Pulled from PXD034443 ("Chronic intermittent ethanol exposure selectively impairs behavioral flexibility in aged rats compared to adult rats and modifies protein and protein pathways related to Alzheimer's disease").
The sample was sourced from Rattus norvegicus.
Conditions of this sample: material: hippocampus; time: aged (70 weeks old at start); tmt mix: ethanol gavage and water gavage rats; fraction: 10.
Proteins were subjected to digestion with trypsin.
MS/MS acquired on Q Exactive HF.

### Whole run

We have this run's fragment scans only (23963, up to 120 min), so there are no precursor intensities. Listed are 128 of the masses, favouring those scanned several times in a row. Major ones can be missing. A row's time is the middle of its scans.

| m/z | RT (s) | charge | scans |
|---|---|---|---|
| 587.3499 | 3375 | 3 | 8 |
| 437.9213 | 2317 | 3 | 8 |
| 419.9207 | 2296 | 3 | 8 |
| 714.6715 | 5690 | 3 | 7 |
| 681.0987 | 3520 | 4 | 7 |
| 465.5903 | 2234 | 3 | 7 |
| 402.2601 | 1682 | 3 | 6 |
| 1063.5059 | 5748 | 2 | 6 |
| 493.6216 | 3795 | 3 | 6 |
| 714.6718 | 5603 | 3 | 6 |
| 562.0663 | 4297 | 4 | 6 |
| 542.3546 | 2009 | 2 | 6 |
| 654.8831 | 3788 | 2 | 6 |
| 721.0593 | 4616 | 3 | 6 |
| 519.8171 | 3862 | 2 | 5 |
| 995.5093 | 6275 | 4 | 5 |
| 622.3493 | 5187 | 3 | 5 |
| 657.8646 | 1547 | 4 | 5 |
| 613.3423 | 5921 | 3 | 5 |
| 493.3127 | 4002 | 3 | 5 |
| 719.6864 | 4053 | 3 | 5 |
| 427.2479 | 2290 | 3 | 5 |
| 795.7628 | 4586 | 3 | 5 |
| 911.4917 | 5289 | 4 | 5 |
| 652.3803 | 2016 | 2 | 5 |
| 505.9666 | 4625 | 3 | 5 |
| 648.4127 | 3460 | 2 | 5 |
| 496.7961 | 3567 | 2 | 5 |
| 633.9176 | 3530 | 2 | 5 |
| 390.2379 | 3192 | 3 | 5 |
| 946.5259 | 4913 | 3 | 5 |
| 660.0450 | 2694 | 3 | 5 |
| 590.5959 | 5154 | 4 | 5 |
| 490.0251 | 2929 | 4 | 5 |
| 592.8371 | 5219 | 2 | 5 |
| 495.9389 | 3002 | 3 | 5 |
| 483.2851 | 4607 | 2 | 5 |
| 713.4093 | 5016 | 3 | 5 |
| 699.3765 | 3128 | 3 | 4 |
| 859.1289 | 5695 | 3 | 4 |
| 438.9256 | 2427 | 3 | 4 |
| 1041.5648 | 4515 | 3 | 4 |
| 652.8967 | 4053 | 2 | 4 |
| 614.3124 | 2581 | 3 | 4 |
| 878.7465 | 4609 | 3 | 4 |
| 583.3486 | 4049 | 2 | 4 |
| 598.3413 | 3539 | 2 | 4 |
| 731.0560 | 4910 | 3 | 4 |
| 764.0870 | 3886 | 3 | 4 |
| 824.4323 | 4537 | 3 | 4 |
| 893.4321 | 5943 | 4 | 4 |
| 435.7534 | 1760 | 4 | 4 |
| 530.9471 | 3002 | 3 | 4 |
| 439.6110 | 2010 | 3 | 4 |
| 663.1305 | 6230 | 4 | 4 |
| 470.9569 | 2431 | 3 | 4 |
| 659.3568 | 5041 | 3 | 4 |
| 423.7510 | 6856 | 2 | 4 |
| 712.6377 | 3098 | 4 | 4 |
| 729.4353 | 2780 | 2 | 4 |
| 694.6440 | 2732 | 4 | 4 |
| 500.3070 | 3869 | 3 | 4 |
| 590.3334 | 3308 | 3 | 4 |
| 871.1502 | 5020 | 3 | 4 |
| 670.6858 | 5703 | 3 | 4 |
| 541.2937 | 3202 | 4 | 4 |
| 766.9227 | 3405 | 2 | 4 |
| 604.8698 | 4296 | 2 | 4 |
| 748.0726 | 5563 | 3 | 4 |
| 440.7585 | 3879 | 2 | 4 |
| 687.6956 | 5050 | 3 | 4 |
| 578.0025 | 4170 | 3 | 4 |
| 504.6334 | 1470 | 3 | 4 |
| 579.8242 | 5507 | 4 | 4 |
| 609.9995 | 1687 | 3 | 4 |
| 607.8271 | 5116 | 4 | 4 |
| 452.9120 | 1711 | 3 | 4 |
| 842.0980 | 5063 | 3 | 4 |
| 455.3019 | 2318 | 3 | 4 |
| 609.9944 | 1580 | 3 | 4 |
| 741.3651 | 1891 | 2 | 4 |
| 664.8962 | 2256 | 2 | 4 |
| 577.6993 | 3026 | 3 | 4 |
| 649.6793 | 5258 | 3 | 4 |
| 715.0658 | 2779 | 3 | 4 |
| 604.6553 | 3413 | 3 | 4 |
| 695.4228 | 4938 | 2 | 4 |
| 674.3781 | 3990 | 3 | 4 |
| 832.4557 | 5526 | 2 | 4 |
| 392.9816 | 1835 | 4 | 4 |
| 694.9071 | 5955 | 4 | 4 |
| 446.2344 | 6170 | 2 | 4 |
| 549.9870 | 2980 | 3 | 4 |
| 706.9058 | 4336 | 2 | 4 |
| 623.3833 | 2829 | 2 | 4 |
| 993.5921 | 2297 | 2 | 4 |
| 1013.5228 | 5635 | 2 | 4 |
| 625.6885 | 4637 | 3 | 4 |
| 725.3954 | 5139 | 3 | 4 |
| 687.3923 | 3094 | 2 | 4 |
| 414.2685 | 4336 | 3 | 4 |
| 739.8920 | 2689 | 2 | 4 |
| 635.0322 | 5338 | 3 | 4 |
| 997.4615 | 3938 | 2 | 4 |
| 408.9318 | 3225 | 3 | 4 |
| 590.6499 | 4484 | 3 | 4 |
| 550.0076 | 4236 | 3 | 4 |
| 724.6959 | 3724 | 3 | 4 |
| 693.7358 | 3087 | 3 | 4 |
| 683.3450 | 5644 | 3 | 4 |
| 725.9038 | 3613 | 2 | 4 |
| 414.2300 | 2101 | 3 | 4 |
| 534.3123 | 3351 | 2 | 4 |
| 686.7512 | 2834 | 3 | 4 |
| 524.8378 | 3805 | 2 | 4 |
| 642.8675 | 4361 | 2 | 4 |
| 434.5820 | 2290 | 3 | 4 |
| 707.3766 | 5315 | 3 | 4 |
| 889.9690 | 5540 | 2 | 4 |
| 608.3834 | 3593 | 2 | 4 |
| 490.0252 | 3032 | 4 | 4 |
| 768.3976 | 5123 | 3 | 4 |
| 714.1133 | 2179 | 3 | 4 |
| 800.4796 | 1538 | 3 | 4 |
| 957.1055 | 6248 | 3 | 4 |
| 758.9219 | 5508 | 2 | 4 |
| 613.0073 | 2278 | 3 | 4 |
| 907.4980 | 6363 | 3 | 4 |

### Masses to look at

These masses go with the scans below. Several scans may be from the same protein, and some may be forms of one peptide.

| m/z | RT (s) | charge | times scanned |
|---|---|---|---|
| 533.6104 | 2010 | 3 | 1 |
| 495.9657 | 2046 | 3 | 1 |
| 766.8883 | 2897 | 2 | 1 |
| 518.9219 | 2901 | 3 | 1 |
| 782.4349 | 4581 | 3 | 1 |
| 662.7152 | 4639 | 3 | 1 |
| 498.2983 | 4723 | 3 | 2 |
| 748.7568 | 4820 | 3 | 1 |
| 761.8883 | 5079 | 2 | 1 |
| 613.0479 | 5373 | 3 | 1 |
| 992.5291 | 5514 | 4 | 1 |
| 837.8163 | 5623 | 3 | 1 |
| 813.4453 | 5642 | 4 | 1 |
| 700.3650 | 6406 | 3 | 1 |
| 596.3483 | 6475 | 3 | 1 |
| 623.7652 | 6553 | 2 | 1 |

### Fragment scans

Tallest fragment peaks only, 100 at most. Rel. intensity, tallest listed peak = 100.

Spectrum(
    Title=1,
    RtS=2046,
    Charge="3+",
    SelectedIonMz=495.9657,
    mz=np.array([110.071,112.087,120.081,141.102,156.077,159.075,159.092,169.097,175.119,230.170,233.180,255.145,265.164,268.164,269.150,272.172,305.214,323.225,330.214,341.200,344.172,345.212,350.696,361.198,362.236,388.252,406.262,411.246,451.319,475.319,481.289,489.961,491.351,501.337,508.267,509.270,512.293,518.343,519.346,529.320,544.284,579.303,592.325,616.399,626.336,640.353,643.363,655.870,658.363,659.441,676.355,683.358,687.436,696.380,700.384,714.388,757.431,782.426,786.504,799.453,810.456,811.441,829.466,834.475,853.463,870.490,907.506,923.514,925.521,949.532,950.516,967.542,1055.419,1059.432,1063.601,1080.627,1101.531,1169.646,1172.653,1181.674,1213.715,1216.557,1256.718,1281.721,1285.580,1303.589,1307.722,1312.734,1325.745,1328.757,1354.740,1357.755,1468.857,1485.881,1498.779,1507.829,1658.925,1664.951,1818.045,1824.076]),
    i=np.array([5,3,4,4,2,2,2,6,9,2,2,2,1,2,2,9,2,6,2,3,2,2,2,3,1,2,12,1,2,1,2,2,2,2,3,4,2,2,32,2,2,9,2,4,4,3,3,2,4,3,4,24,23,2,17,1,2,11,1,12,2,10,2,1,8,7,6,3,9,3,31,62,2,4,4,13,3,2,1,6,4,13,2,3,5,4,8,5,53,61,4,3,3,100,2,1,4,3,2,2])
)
Assignment: (+304.21)-TLPAVGNTRPR
Confidence in the match: 99%
Matched peaks: y1 = 175.119, y2 = 272.172, y4 = 529.320, y4 2+ = 265.164, y5 = 643.363, y6 = 700.384, y6 2+ = 350.696, y7 = 799.453, y8 = 870.490, y9 = 967.542, y10 = 1080.627, b1 = 406.262, b2 = 519.346, b3 = 616.399, b4 = 687.436, b5 = 786.504, y2-NH3 = 255.145, y3-NH3 = 411.246, y4-NH3 = 512.293, y5-NH3 = 626.336, y6-NH3 = 683.358, y7-NH3 = 782.426, y8-NH3 = 853.463, y9-H2O = 949.532, y9-NH3 = 950.516, y10-NH3 = 1063.601, b2-H2O = 501.337, a2 = 491.351, a4 = 659.441, prec-H2O 3+ = 489.961, prec = 1485.881, int. PA-CO = 141.102, int. PA = 169.097, int. PAV = 268.164, imm(R-NH3) = 112.087, cleaved tag = 305.214

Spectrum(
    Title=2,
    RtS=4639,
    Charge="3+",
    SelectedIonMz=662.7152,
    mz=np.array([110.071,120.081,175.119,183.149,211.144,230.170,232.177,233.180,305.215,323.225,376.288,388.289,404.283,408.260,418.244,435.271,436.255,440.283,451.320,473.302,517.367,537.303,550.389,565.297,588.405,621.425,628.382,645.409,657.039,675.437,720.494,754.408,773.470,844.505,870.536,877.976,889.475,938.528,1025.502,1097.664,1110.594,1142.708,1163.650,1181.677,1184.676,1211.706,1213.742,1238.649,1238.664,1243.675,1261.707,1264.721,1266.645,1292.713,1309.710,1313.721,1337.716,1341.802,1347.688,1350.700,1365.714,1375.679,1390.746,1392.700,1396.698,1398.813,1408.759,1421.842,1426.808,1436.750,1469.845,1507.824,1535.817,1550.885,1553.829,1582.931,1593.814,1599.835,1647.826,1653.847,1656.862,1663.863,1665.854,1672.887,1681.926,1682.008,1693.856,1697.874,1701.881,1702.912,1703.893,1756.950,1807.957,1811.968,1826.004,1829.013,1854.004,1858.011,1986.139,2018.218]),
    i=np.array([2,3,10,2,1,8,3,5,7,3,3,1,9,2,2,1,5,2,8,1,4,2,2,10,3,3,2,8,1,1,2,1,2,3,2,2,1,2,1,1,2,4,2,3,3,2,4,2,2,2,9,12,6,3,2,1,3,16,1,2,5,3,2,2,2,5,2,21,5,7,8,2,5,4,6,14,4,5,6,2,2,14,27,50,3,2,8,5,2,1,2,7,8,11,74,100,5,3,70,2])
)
Assignment: none found

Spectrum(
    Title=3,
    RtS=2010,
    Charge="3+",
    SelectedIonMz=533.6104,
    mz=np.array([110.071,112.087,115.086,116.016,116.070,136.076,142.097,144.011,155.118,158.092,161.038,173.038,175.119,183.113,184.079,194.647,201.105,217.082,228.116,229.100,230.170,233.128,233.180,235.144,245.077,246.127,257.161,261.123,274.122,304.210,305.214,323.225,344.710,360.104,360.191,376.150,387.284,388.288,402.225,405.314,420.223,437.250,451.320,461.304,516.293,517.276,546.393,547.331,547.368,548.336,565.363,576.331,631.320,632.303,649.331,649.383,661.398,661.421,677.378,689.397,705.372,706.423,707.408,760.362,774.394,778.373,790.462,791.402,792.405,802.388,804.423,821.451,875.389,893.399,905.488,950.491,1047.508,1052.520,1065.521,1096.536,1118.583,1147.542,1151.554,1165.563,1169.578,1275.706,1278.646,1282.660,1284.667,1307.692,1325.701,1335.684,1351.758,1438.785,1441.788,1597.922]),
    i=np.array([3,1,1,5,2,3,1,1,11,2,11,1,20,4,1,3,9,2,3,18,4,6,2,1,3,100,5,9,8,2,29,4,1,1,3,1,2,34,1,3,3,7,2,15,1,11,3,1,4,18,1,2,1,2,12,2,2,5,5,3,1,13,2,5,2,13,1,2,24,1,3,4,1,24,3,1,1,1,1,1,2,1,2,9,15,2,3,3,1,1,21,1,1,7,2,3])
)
Assignment: C(+57.02)LK(+304.21)DEDPYVR
Confidence in the match: 99%
Matched peaks: y1 = 175.119, y3 = 437.250, y5 = 649.331, y6 = 778.373, y7 = 893.399, y8 = 1325.701, y9 = 1438.785, b2 = 274.122, b3 = 706.423, b4 = 821.451, b5 = 950.491, b6 = 1065.521, y1-NH3 = 158.092, y2-NH3 = 257.161, y3-NH3 = 420.223, y4-H2O = 516.293, y4-NH3 = 517.276, y5-H2O = 631.320, y5-NH3 = 632.303, y6-H2O = 760.362, y7-H2O = 875.389, y8-H2O = 1307.692, b3-NH3 = 689.397, b3-H2O 2+ = 344.710, b4-NH3 = 804.423, b4-H2O 2+ = 402.225, b6-H2O = 1047.508, a2 = 246.127, int. DE-CO = 217.082, int. PY-CO = 233.128, int. DE = 245.077, int. PY = 261.123, int. DED = 360.104, int. PYV = 360.191, int. DPY = 376.150, int. LK(+304.21) = 546.393, int. K(+304.21)D = 548.336, int. LK(+304.21)D = 661.421, int. K(+304.21)DE = 677.378, int. LK(+304.21)DE = 790.462, int. K(+304.21)DED = 792.405, imm(R-NH3) = 112.087, imm(Y) = 136.076, cleaved tag = 305.214

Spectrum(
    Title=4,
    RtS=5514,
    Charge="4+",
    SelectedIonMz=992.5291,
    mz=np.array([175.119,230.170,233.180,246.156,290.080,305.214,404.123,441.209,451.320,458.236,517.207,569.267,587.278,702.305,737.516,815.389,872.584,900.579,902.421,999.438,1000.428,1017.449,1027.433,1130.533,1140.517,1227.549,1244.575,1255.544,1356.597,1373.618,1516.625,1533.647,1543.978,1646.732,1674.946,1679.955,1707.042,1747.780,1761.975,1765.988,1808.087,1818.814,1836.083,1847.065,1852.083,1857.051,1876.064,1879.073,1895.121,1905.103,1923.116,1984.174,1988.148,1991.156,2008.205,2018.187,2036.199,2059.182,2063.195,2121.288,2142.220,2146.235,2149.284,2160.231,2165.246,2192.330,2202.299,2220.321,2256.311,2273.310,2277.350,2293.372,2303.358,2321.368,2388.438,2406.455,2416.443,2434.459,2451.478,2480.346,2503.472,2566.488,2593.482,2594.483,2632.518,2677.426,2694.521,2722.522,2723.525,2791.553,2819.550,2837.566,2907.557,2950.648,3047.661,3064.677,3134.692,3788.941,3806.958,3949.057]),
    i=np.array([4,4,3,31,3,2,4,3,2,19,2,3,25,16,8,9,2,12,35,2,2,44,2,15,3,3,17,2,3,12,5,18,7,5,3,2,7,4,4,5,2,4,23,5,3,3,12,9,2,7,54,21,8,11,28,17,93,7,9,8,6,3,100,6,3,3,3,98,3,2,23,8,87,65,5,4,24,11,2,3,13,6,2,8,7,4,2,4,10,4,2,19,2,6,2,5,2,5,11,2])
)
Assignment: (+304.21)-K(+304.21)YPNK(+304.21)YESIIATLC(+57.02)ENLDSLDEPDAR
Confidence in the match: 99%
Matched peaks: y1 = 175.119, y2 = 246.156, y4 = 458.236, y5 = 587.278, y6 = 702.305, y7 = 815.389, y8 = 902.421, y9 = 1017.449, y10 = 1130.533, y11 = 1244.575, y12 = 1373.618, y13 = 1533.647, y14 = 1646.732, y15 = 1747.780, y16 = 1818.814, b1 = 737.516, b2 = 900.579, b5 = 1543.978, b6 = 1707.042, b7 = 1836.083, b8 = 1923.116, b9 = 2036.199, b10 = 2149.284, b11 = 2220.321, b12 = 2321.368, b13 = 2434.459, b14 = 2594.483, b15 = 2723.525, b16 = 2837.566, b17 = 2950.648, y4-NH3 = 441.209, y5-H2O = 569.267, y9-H2O = 999.438, y9-NH3 = 1000.428, y11-NH3 = 1227.549, y12-NH3 = 1356.597, y13-NH3 = 1516.625, b8-H2O = 1905.103, b9-H2O = 2018.187, b11-H2O = 2202.299, b12-H2O = 2303.358, b13-H2O = 2416.443, b16-H2O = 2819.550, b18-H2O = 3047.661, b19-H2O = 3134.692, a2 = 872.584, a7 = 1808.087, a8 = 1895.121, a9 = 2008.205, a10 = 2121.288, a11 = 2192.330, a12 = 2293.372, a13 = 2406.455, a14 = 2566.488, int. C(+57.02)E = 290.080, int. C(+57.02)EN = 404.123, int. LC(+57.02)EN = 517.207, cleaved tag = 305.214

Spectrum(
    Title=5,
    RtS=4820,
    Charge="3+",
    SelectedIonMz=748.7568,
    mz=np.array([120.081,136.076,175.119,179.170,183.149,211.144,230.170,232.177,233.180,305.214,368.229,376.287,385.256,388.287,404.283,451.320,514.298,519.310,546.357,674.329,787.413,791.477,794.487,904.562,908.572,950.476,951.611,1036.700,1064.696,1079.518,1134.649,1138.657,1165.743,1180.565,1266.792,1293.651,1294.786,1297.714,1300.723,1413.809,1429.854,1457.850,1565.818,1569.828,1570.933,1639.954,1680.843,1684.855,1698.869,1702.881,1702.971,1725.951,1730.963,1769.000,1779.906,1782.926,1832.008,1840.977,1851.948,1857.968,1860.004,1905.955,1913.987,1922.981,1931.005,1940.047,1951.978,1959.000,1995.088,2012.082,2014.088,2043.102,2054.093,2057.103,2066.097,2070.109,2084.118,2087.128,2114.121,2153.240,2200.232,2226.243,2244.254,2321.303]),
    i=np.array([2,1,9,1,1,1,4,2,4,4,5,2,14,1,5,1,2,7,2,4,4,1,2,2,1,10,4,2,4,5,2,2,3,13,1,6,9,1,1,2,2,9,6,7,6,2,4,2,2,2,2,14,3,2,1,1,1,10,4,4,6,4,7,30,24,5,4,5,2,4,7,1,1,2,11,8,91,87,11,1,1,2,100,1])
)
Assignment: (+304.21)-VDK(+304.21)ITEYLC(+57.02)EPLR
Confidence in the match: 99%
Matched peaks: y1 = 175.119, y3 = 385.256, y4 = 514.298, y5 = 674.329, y6 = 787.413, y7 = 950.476, y8 = 1079.518, y9 = 1180.565, y10 = 1293.651, y11 = 1725.951, y12 = 1840.977, b1 = 404.283, b2 = 519.310, b3 = 951.611, b4 = 1064.696, b5 = 1165.743, b6 = 1294.786, b7 = 1457.850, b8 = 1570.933, b9 = 1730.963, b10 = 1860.004, y3-NH3 = 368.229, b11-NH3 = 1940.047, a1 = 376.287, a4 = 1036.700, a6 = 1266.792, a7 = 1429.854, a9 = 1702.971, a10 = 1832.008, prec = 2244.254, imm(Y) = 136.076, cleaved tag = 305.214

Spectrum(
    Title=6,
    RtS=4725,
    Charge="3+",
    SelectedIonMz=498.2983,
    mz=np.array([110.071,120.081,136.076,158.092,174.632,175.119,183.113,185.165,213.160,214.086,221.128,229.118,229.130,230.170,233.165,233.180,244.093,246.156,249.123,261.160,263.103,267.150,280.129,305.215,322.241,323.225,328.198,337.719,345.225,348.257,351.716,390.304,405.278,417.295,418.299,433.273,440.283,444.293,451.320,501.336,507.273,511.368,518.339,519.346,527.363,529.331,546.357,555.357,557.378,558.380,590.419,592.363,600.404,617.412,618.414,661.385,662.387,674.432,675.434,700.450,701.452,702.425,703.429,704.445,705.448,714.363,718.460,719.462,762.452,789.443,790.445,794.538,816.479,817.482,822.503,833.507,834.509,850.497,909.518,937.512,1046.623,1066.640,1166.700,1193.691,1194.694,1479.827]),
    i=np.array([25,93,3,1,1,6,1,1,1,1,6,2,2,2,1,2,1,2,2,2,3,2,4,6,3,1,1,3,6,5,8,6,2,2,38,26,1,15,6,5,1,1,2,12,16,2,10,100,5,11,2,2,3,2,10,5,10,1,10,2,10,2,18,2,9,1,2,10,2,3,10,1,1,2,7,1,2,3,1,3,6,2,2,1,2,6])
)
Assignment: (+304.21)-QIDQFLVVAR
Confidence in the match: 99%
Matched peaks: y1 = 175.119, y2 = 246.156, y3 = 345.225, y4 = 444.293, y5 = 557.378, y6 = 704.445, b1 = 433.273, b2 = 546.357, b3 = 661.385, b4 = 789.443, y1-NH3 = 158.092, y2-NH3 = 229.130, y3-NH3 = 328.198, b2-NH3 = 529.331, a1 = 405.278, imm(F) = 120.081, cleaved tag = 305.215

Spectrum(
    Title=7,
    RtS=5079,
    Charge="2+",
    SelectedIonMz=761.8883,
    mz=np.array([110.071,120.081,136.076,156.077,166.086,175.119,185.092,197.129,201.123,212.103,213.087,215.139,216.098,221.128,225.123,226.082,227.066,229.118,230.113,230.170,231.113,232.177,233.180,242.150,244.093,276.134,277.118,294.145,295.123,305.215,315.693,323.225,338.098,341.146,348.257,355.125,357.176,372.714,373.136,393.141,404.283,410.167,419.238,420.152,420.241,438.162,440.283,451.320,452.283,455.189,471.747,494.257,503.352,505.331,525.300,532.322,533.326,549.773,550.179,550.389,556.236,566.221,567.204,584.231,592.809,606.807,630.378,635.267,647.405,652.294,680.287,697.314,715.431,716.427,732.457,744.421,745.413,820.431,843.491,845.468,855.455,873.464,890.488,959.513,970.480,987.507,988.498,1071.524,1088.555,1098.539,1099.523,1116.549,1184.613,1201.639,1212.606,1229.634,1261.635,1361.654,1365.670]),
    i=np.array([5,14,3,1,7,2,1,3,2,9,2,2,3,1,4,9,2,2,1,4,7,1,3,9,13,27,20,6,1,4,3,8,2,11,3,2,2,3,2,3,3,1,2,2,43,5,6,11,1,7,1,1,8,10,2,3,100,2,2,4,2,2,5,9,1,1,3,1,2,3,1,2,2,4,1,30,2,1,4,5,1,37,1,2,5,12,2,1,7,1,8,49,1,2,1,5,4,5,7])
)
Assignment: (+304.21)-DIPNENELQF
Confidence in the match: 99%
Matched peaks: y1 = 166.086, y2 = 294.145, b1 = 420.241, b2 = 533.326, b3 = 630.378, b4 = 744.421, b5 = 873.464, b6 = 987.507, b7 = 1116.549, b8 = 1229.634, y2-H2O = 276.134, y2-NH3 = 277.118, b5-H2O = 855.455, b6-NH3 = 970.480, b7-H2O = 1098.539, b7-NH3 = 1099.523, b8-NH3 = 1212.606, a2 = 505.331, a4 = 716.427, a5 = 845.468, a6 = 959.513, a7 = 1088.555, a8 = 1201.639, int. PN = 212.103, int. NE-CO = 216.098, int. NE-H2O = 226.082, int. LQ = 242.150, int. NE = 244.093, int. PNE = 341.146, int. ENE-H2O = 355.125, int. NEL = 357.176, int. ENE = 373.136, int. PNEN = 455.189, int. PNENE = 584.231, int. PNENEL = 697.314, imm(F) = 120.081, cleaved tag = 305.215

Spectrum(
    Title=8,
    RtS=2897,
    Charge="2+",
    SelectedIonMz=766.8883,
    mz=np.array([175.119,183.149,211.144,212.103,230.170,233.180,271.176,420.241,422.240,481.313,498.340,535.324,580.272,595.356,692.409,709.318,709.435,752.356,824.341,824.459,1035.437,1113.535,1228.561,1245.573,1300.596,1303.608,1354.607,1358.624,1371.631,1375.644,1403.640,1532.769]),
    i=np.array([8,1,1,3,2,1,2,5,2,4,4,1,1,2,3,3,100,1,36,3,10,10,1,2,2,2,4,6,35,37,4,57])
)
Assignment: (+304.21)-DC(+57.02)EDPNPLIR
Confidence in the match: 99%
Matched peaks: y1 = 175.119, y4 = 498.340, y6 = 709.435, y7 = 824.459, y9 = 1113.535, b1 = 420.241, b2 = 580.272, b3 = 709.318, b4 = 824.341, b6 = 1035.437, b8 = 1245.573, y2-NH3 = 271.176, y4-NH3 = 481.313, y5-NH3 = 595.356, y6-NH3 = 692.409, prec = 1532.769, int. PL-CO = 183.149, int. PL = 211.144, int. PN = 212.103, int. PNPL = 422.240, int. PNPLI = 535.324

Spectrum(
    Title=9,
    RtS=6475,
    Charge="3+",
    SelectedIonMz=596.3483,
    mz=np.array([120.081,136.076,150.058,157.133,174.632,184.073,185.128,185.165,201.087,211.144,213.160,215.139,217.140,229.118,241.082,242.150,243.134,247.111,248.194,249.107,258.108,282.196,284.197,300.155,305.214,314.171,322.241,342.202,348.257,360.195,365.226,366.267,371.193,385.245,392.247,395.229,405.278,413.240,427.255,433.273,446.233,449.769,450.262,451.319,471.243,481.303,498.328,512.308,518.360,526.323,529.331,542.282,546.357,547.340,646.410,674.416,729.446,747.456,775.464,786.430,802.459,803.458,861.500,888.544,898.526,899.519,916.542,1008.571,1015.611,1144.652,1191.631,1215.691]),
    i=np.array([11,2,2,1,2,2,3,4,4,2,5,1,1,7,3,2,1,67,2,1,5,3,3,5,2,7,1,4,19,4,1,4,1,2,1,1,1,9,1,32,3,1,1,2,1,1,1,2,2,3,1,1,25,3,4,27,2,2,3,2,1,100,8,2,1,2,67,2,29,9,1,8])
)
Assignment: (+304.21)-QIQELVEAIVLPM
Confidence in the match: 99%
Matched peaks: y1 = 150.058, y2 = 247.111, y3 = 360.195, b1 = 433.273, b2 = 546.357, b3 = 674.416, b4 = 803.458, b5 = 916.542, b6 = 1015.611, b7 = 1144.652, b8 = 1215.691, b2-NH3 = 529.331, b4-NH3 = 786.430, b5-H2O = 898.526, b5-NH3 = 899.519, a1 = 405.278, a2 = 518.360, a4 = 775.464, a5 = 888.544, int. AI-CO = 157.133, int. AI = 185.128, int. LV-CO = 185.165, int. EA = 201.087, int. LP = 211.144, int. LV = 213.160, int. EL-CO = 215.139, int. VE = 229.118, int. IQ = 242.150, int. EL = 243.134, int. QE = 258.108, int. AIV = 284.197, int. VEA = 300.155, int. EAI = 314.171, int. ELV = 342.202, int. IQE = 371.193, int. LVEA = 413.240, int. ELVE = 471.243, cleaved tag = 305.214

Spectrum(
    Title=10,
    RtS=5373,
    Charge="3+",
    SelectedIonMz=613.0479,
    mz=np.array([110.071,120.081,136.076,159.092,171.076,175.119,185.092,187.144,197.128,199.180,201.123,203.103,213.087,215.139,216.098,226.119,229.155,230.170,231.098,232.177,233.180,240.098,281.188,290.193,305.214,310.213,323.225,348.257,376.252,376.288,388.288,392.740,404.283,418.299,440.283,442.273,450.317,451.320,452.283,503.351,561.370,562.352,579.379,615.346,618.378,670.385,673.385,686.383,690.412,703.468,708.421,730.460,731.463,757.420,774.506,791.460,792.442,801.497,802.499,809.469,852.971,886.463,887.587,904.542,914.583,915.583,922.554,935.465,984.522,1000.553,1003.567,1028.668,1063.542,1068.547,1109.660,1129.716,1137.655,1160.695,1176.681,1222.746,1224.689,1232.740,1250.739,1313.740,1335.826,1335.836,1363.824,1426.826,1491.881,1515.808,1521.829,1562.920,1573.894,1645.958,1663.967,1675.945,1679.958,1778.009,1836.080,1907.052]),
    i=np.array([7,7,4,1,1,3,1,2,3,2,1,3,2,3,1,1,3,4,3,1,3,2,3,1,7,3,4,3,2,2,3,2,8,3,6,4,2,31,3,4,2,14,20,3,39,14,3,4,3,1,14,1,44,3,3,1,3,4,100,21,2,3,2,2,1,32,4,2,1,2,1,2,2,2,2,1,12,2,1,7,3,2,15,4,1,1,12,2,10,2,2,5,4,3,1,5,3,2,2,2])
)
Assignment: (+304.21)-VVDLALLTEQK(+304.21)
Confidence in the match: 99%
Matched peaks: y1 = 451.320, y2 = 579.379, y2 2+ = 290.193, y3 = 708.421, y4 = 809.469, y5 = 922.554, b1 = 404.283, b2 = 503.351, b3 = 618.378, b4 = 731.463, b5 = 802.499, b6 = 915.583, b7 = 1028.668, b8 = 1129.716, y2-H2O = 561.370, y2-NH3 = 562.352, y3-H2O = 690.412, y4-H2O = 791.460, y4-NH3 = 792.442, y5-H2O = 904.542, a1 = 376.288, a4 = 703.468, a5 = 774.506, a6 = 887.587, int. LT-CO = 187.144, int. LT-H2O = 197.128, int. TE-CO = 203.103, int. TE-H2O = 213.087, int. LT = 215.139, int. TE = 231.098, cleaved tag = 305.214

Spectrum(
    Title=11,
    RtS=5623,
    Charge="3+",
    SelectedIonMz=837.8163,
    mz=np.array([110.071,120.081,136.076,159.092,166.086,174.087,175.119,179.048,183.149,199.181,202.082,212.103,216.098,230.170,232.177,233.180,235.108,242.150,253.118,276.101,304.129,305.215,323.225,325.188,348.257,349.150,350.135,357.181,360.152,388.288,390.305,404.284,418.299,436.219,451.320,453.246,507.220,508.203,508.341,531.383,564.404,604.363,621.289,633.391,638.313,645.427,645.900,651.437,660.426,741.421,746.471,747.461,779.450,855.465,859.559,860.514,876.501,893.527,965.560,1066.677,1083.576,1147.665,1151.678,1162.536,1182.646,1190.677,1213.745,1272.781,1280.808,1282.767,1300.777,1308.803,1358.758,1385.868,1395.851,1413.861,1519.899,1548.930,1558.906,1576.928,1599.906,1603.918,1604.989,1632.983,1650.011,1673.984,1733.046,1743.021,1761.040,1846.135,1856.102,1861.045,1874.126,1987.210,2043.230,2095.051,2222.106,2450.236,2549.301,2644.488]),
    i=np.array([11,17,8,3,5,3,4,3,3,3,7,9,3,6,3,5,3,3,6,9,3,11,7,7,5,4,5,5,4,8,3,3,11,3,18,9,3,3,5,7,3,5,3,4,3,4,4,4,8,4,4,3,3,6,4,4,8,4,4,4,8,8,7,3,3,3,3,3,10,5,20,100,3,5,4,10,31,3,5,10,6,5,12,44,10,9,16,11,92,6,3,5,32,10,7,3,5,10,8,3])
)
Assignment: (+304.21)-LLESEK(+304.21)PNLQILGTNSF
Confidence in the match: 99%
Matched peaks: y1 = 166.086, y2 = 253.118, y6 = 638.313, b1 = 418.299, b2 = 531.383, b3 = 660.426, b4 = 747.461, b5 = 876.501, b6 = 1308.803, b8 = 1519.899, b9 = 1632.983, b10 = 1761.040, b11 = 1874.126, b12 = 1987.210, y2-H2O = 235.108, y3-H2O = 349.150, y3-NH3 = 350.135, y5-H2O = 507.220, y5-NH3 = 508.203, y6-NH3 = 621.289, b6-H2O 2+ = 645.900, b10-H2O = 1743.021, b11-H2O = 1856.102, a1 = 390.305, a6 = 1280.808, a9 = 1604.989, a10 = 1733.046, a11 = 1846.135, int. NS-CO = 174.087, int. NS = 202.082, int. PN = 212.103, int. TN = 216.098, int. LQ = 242.150, int. PNL = 325.188, int. GTNS = 360.152, int. PNLQ = 453.246, imm(F) = 120.081, cleaved tag = 305.215

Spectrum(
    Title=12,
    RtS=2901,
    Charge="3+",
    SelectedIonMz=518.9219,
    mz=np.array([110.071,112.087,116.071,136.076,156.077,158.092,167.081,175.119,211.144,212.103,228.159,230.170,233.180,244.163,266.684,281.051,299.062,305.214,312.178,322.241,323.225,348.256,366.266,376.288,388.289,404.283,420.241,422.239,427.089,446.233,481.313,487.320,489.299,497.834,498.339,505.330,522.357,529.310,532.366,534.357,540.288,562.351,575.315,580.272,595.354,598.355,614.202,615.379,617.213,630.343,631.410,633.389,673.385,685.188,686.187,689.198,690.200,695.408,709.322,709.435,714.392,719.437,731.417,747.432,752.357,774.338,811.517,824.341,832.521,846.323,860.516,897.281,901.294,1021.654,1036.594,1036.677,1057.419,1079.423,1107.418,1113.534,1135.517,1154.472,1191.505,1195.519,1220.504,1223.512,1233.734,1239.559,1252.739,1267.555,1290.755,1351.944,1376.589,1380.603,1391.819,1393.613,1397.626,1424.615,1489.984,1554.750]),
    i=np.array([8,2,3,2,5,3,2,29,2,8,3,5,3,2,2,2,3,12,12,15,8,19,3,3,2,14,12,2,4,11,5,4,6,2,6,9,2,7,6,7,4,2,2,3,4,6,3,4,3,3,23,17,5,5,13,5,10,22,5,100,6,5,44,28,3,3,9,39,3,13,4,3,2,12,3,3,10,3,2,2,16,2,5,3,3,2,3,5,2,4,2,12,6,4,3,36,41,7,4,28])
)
Relative to scan 8, the neutral mass is about 21.98 Da heavier. The peaks in common include that scan's b1, b2, y1, y4 and y6. Shifted by that mass: that scan's b4 to 846.323, b6 to 1057.419, b8 to 1267.555, y9 to 1135.517.
Assignment: (+304.21)-DC(+57.02)EDPNPLIR + a sodium ion in place of a proton (+21.982 Da) (site open)
Confidence in the match: 90%
Matched peaks: y1 = 175.119, y4 = 498.339, y6 = 709.435, y9 = 1135.517, b1 = 420.241, b2 = 580.272, b4 = 846.323, b6 = 1057.419, b7 = 1154.472, b8 = 1267.555, y1-NH3 = 158.092, y4-NH3 = 481.313, y5-NH3 = 595.354, a8 = 1239.559, prec = 1554.750, int. PNPL = 422.239, int. C(+57.02)ED(+21.98) = 427.089, imm(R-NH3) = 112.087, cleaved tag = 305.214

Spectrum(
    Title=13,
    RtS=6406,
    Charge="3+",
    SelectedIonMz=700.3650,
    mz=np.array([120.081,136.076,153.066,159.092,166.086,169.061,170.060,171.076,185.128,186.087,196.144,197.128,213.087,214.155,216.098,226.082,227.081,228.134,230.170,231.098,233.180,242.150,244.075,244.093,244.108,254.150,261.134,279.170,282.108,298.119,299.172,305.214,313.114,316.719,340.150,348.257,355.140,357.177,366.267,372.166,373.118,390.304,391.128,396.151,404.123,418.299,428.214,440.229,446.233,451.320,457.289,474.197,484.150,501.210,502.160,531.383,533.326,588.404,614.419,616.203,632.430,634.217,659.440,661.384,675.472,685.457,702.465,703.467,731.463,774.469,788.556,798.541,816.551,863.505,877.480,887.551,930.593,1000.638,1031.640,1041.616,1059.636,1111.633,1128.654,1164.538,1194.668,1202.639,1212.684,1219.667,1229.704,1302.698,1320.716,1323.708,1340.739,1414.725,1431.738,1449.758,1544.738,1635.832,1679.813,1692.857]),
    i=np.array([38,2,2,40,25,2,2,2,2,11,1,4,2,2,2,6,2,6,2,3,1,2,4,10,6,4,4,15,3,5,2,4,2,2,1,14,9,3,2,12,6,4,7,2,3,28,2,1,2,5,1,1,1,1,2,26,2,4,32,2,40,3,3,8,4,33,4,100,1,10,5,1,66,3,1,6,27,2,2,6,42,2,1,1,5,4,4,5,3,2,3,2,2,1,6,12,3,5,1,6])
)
Assignment: (+304.21)-LLTALNEC(+57.02)TEWGQIF
Confidence in the match: 99%
Matched peaks: y1 = 166.086, y2 = 279.170, b1 = 418.299, b2 = 531.383, b3 = 632.430, b4 = 703.467, b5 = 816.551, b6 = 930.593, b7 = 1059.636, b8 = 1219.667, b9 = 1320.716, b10 = 1449.758, b11 = 1635.832, b12 = 1692.857, b3-H2O = 614.419, b4-H2O = 685.457, b5-H2O = 798.541, b7-H2O = 1041.616, b8-NH3 = 1202.639, b9-H2O = 1302.698, b10-H2O = 1431.738, a1 = 390.304, a4 = 675.472, a5 = 788.556, a7 = 1031.640, int. AL = 185.128, int. GQ = 186.087, int. TE-H2O = 213.087, int. QI-CO = 214.155, int. NE-CO = 216.098, int. NE-H2O = 226.082, int. LN = 228.134, int. TE = 231.098, int. QI = 242.150, int. NE = 244.093, int. WG = 244.108, int. ALN = 299.172, int. LNE = 357.177, int. WGQ = 372.166, int. EC(+57.02)T-H2O = 373.118, int. EC(+57.02)T = 391.128, int. NEC(+57.02) = 404.123, int. ALNE = 428.214, int. TEWG = 474.197, int. EWGQ = 501.210, imm(F) = 120.081, imm(W) = 159.092, cleaved tag = 305.214

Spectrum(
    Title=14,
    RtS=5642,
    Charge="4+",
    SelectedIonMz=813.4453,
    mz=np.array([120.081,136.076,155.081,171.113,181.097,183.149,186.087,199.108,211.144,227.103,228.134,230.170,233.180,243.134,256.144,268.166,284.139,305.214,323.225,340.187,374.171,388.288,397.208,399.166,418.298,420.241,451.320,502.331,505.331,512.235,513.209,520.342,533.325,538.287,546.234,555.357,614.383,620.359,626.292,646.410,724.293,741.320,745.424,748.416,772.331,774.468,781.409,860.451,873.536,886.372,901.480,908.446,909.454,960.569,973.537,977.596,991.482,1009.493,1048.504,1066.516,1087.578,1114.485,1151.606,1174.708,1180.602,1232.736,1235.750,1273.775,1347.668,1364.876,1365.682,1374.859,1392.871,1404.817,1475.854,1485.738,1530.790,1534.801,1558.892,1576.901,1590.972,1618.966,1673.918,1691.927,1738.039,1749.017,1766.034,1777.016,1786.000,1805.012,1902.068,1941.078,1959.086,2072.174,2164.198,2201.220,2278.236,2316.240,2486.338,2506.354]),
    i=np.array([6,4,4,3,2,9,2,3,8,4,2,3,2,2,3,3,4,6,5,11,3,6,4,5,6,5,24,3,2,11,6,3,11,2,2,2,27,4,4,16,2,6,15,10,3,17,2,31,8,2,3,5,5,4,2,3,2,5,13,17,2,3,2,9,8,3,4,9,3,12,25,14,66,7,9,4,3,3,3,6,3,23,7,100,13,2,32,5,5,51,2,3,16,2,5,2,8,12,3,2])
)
Assignment: (+304.21)-DLLQVSK(+304.21)PEFPWDNIDMYK(+304.21)
Confidence in the match: 99%
Matched peaks: y1 = 451.320, y2 = 614.383, y3 = 745.424, y4 = 860.451, y5 = 973.537, y6 = 1087.578, y9 = 1485.738, b1 = 420.241, b2 = 533.325, b3 = 646.410, b4 = 774.468, b5 = 873.536, b6 = 960.569, b7 = 1392.871, b9 = 1618.966, b10 = 1766.034, b13 = 2164.198, b14 = 2278.236, b16 = 2506.354, b7-H2O = 1374.859, b10-NH3 = 1749.017, a2 = 505.331, a7 = 1364.876, a9 = 1590.972, a10 = 1738.039, int. PEF = 374.171, int. PWD = 399.166, int. PWDN = 513.209, int. FPWD = 546.234, int. PWDNI = 626.292, int. PWDNID = 741.320, int. PEFPWD = 772.331, imm(F) = 120.081, imm(Y) = 136.076, cleaved tag = 305.214

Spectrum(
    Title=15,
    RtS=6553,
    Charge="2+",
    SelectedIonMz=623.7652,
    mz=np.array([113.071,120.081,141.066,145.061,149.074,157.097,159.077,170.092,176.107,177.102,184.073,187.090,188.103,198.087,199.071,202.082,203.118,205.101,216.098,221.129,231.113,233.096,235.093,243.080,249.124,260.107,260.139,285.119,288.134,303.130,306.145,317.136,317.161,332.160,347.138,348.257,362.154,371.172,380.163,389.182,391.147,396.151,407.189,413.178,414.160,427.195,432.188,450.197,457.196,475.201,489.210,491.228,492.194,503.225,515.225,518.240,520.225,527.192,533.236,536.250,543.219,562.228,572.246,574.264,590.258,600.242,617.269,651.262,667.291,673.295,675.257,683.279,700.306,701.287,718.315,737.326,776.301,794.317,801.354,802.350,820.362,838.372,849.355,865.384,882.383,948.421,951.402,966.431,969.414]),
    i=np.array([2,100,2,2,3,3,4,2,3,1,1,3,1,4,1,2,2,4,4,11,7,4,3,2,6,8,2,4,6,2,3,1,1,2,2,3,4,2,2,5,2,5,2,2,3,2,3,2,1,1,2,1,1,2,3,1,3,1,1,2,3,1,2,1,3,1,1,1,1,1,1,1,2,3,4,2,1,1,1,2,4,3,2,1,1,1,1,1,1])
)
Assignment: unidentified

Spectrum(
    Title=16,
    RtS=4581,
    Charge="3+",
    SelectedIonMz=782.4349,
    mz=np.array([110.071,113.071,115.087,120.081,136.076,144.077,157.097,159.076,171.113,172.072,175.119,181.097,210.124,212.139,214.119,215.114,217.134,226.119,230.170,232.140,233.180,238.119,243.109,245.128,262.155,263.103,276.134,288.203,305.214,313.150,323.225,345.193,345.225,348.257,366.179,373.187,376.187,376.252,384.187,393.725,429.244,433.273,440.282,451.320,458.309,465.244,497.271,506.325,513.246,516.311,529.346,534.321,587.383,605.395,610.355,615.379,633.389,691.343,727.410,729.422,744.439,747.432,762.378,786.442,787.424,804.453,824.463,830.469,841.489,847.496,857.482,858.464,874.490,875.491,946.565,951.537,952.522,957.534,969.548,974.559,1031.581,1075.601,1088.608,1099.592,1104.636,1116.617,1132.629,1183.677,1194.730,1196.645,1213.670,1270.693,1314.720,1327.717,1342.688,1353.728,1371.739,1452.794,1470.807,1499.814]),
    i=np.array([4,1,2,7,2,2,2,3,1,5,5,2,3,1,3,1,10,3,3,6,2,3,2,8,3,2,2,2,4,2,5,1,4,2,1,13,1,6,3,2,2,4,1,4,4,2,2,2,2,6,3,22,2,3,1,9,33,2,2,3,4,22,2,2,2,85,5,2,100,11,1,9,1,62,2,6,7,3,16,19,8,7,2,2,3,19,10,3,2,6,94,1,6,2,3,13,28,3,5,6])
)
Assignment: (+304.21)-AGTVNGAVGTPFQPQSALLGR
Confidence in the match: 99%
Matched peaks: y1 = 175.119, y2 = 232.140, y3 = 345.225, y4 = 458.309, y5 = 529.346, y7 = 744.439, y8 = 841.489, y9 = 969.548, y10 = 1116.617, y11 = 1213.670, y12 = 1314.720, y13 = 1371.739, y14 = 1470.807, b1 = 376.252, b2 = 433.273, b3 = 534.321, b4 = 633.389, b5 = 747.432, b6 = 804.453, b7 = 875.491, b8 = 974.559, b9 = 1031.581, b10 = 1132.629, y2-NH3 = 215.114, y7-NH3 = 727.410, y8-NH3 = 824.463, y9-H2O = 951.537, y9-NH3 = 952.522, y10-NH3 = 1099.592, y11-NH3 = 1196.645, y13-H2O = 1353.728, y14-H2O = 1452.794, b3-H2O = 516.311, b4-H2O = 615.379, b5-H2O = 729.422, b6-H2O = 786.442, b6-NH3 = 787.424, b7-H2O = 857.482, b7-NH3 = 858.464, b8-NH3 = 957.534, a1 = 348.257, a3 = 506.325, a4 = 605.395, a7 = 847.496, a8 = 946.565, a10 = 1104.636, int. NG-CO = 144.077, int. VG = 157.097, int. GT = 159.076, int. AV = 171.113, int. NG = 172.072, int. VN = 214.119, int. PF-CO = 217.134, int. QP = 226.119, int. NGA = 243.109, int. PF = 245.128, int. FQ = 276.134, int. PQS = 313.150, int. PFQ = 373.187, int. PQSA = 384.187, int. PQSAL = 497.271, int. PQSALL = 610.355, imm(F) = 120.081, cleaved tag = 305.214

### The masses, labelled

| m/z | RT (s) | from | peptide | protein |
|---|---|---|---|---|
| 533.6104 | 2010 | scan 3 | C(+57.02)LK(+304.21)DEDPYVR | Ap2b1 (or a close relative) |
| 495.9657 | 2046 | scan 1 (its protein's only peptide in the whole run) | (+304.21)-TLPAVGNTRPR | Ddn (rests on one peptide) |
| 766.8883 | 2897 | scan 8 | (+304.21)-DC(+57.02)EDPNPLIR | Ap2b1 (or a close relative) |
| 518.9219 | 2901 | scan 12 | (+304.21)-DC(+57.02)EDPNPLIR plus a sodium ion in place of a proton (+21.982 Da), site not determined | Ap2b1 (or a close relative) |
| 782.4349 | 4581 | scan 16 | (+304.21)-AGTVNGAVGTPFQPQSALLGR | Mta3 |
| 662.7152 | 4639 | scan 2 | unknown | - |
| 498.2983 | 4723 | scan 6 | (+304.21)-QIDQFLVVAR | Mta3 |
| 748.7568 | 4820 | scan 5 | (+304.21)-VDK(+304.21)ITEYLC(+57.02)EPLR | Ap2b1 (or a close relative) |
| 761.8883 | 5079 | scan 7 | (+304.21)-DIPNENELQF | Ap2b1 |
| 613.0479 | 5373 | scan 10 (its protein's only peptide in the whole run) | (+304.21)-VVDLALLTEQK(+304.21) | Fam193a (rests on one peptide) |
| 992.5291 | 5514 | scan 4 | (+304.21)-K(+304.21)YPNK(+304.21)YESIIATLC(+57.02)ENLDSLDEPDAR | Ap2b1 |
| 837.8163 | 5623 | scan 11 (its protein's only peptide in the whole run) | (+304.21)-LLESEK(+304.21)PNLQILGTNSF | Efr3b (rests on one peptide) |
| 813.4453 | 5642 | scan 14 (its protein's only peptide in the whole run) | (+304.21)-DLLQVSK(+304.21)PEFPWDNIDMYK(+304.21) | Penk (rests on one peptide) |
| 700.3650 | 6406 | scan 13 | (+304.21)-LLTALNEC(+57.02)TEWGQIF | Ap2b1 |
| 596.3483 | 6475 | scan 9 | (+304.21)-QIQELVEAIVLPM | Psmc3 |
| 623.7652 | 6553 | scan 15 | unknown | - |

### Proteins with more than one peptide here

- Scans 3, 4, 5, 7, 8, 12 and 13: 6 peptides of AP-2 complex subunit beta (Ap2b1, P62944). These scans cover residues 94-103, 115-127, 129-138, 207-221, 420-445 and 843-852 of its 937 residues. 3 of the peptides could also come from a close relative.
- Scans 6 and 16: 2 peptides of Metastasis associated 1 family, member 3 (Mta3, A0A0G2JTK6). These scans cover residues 192-201 and 357-377 of its 637 residues.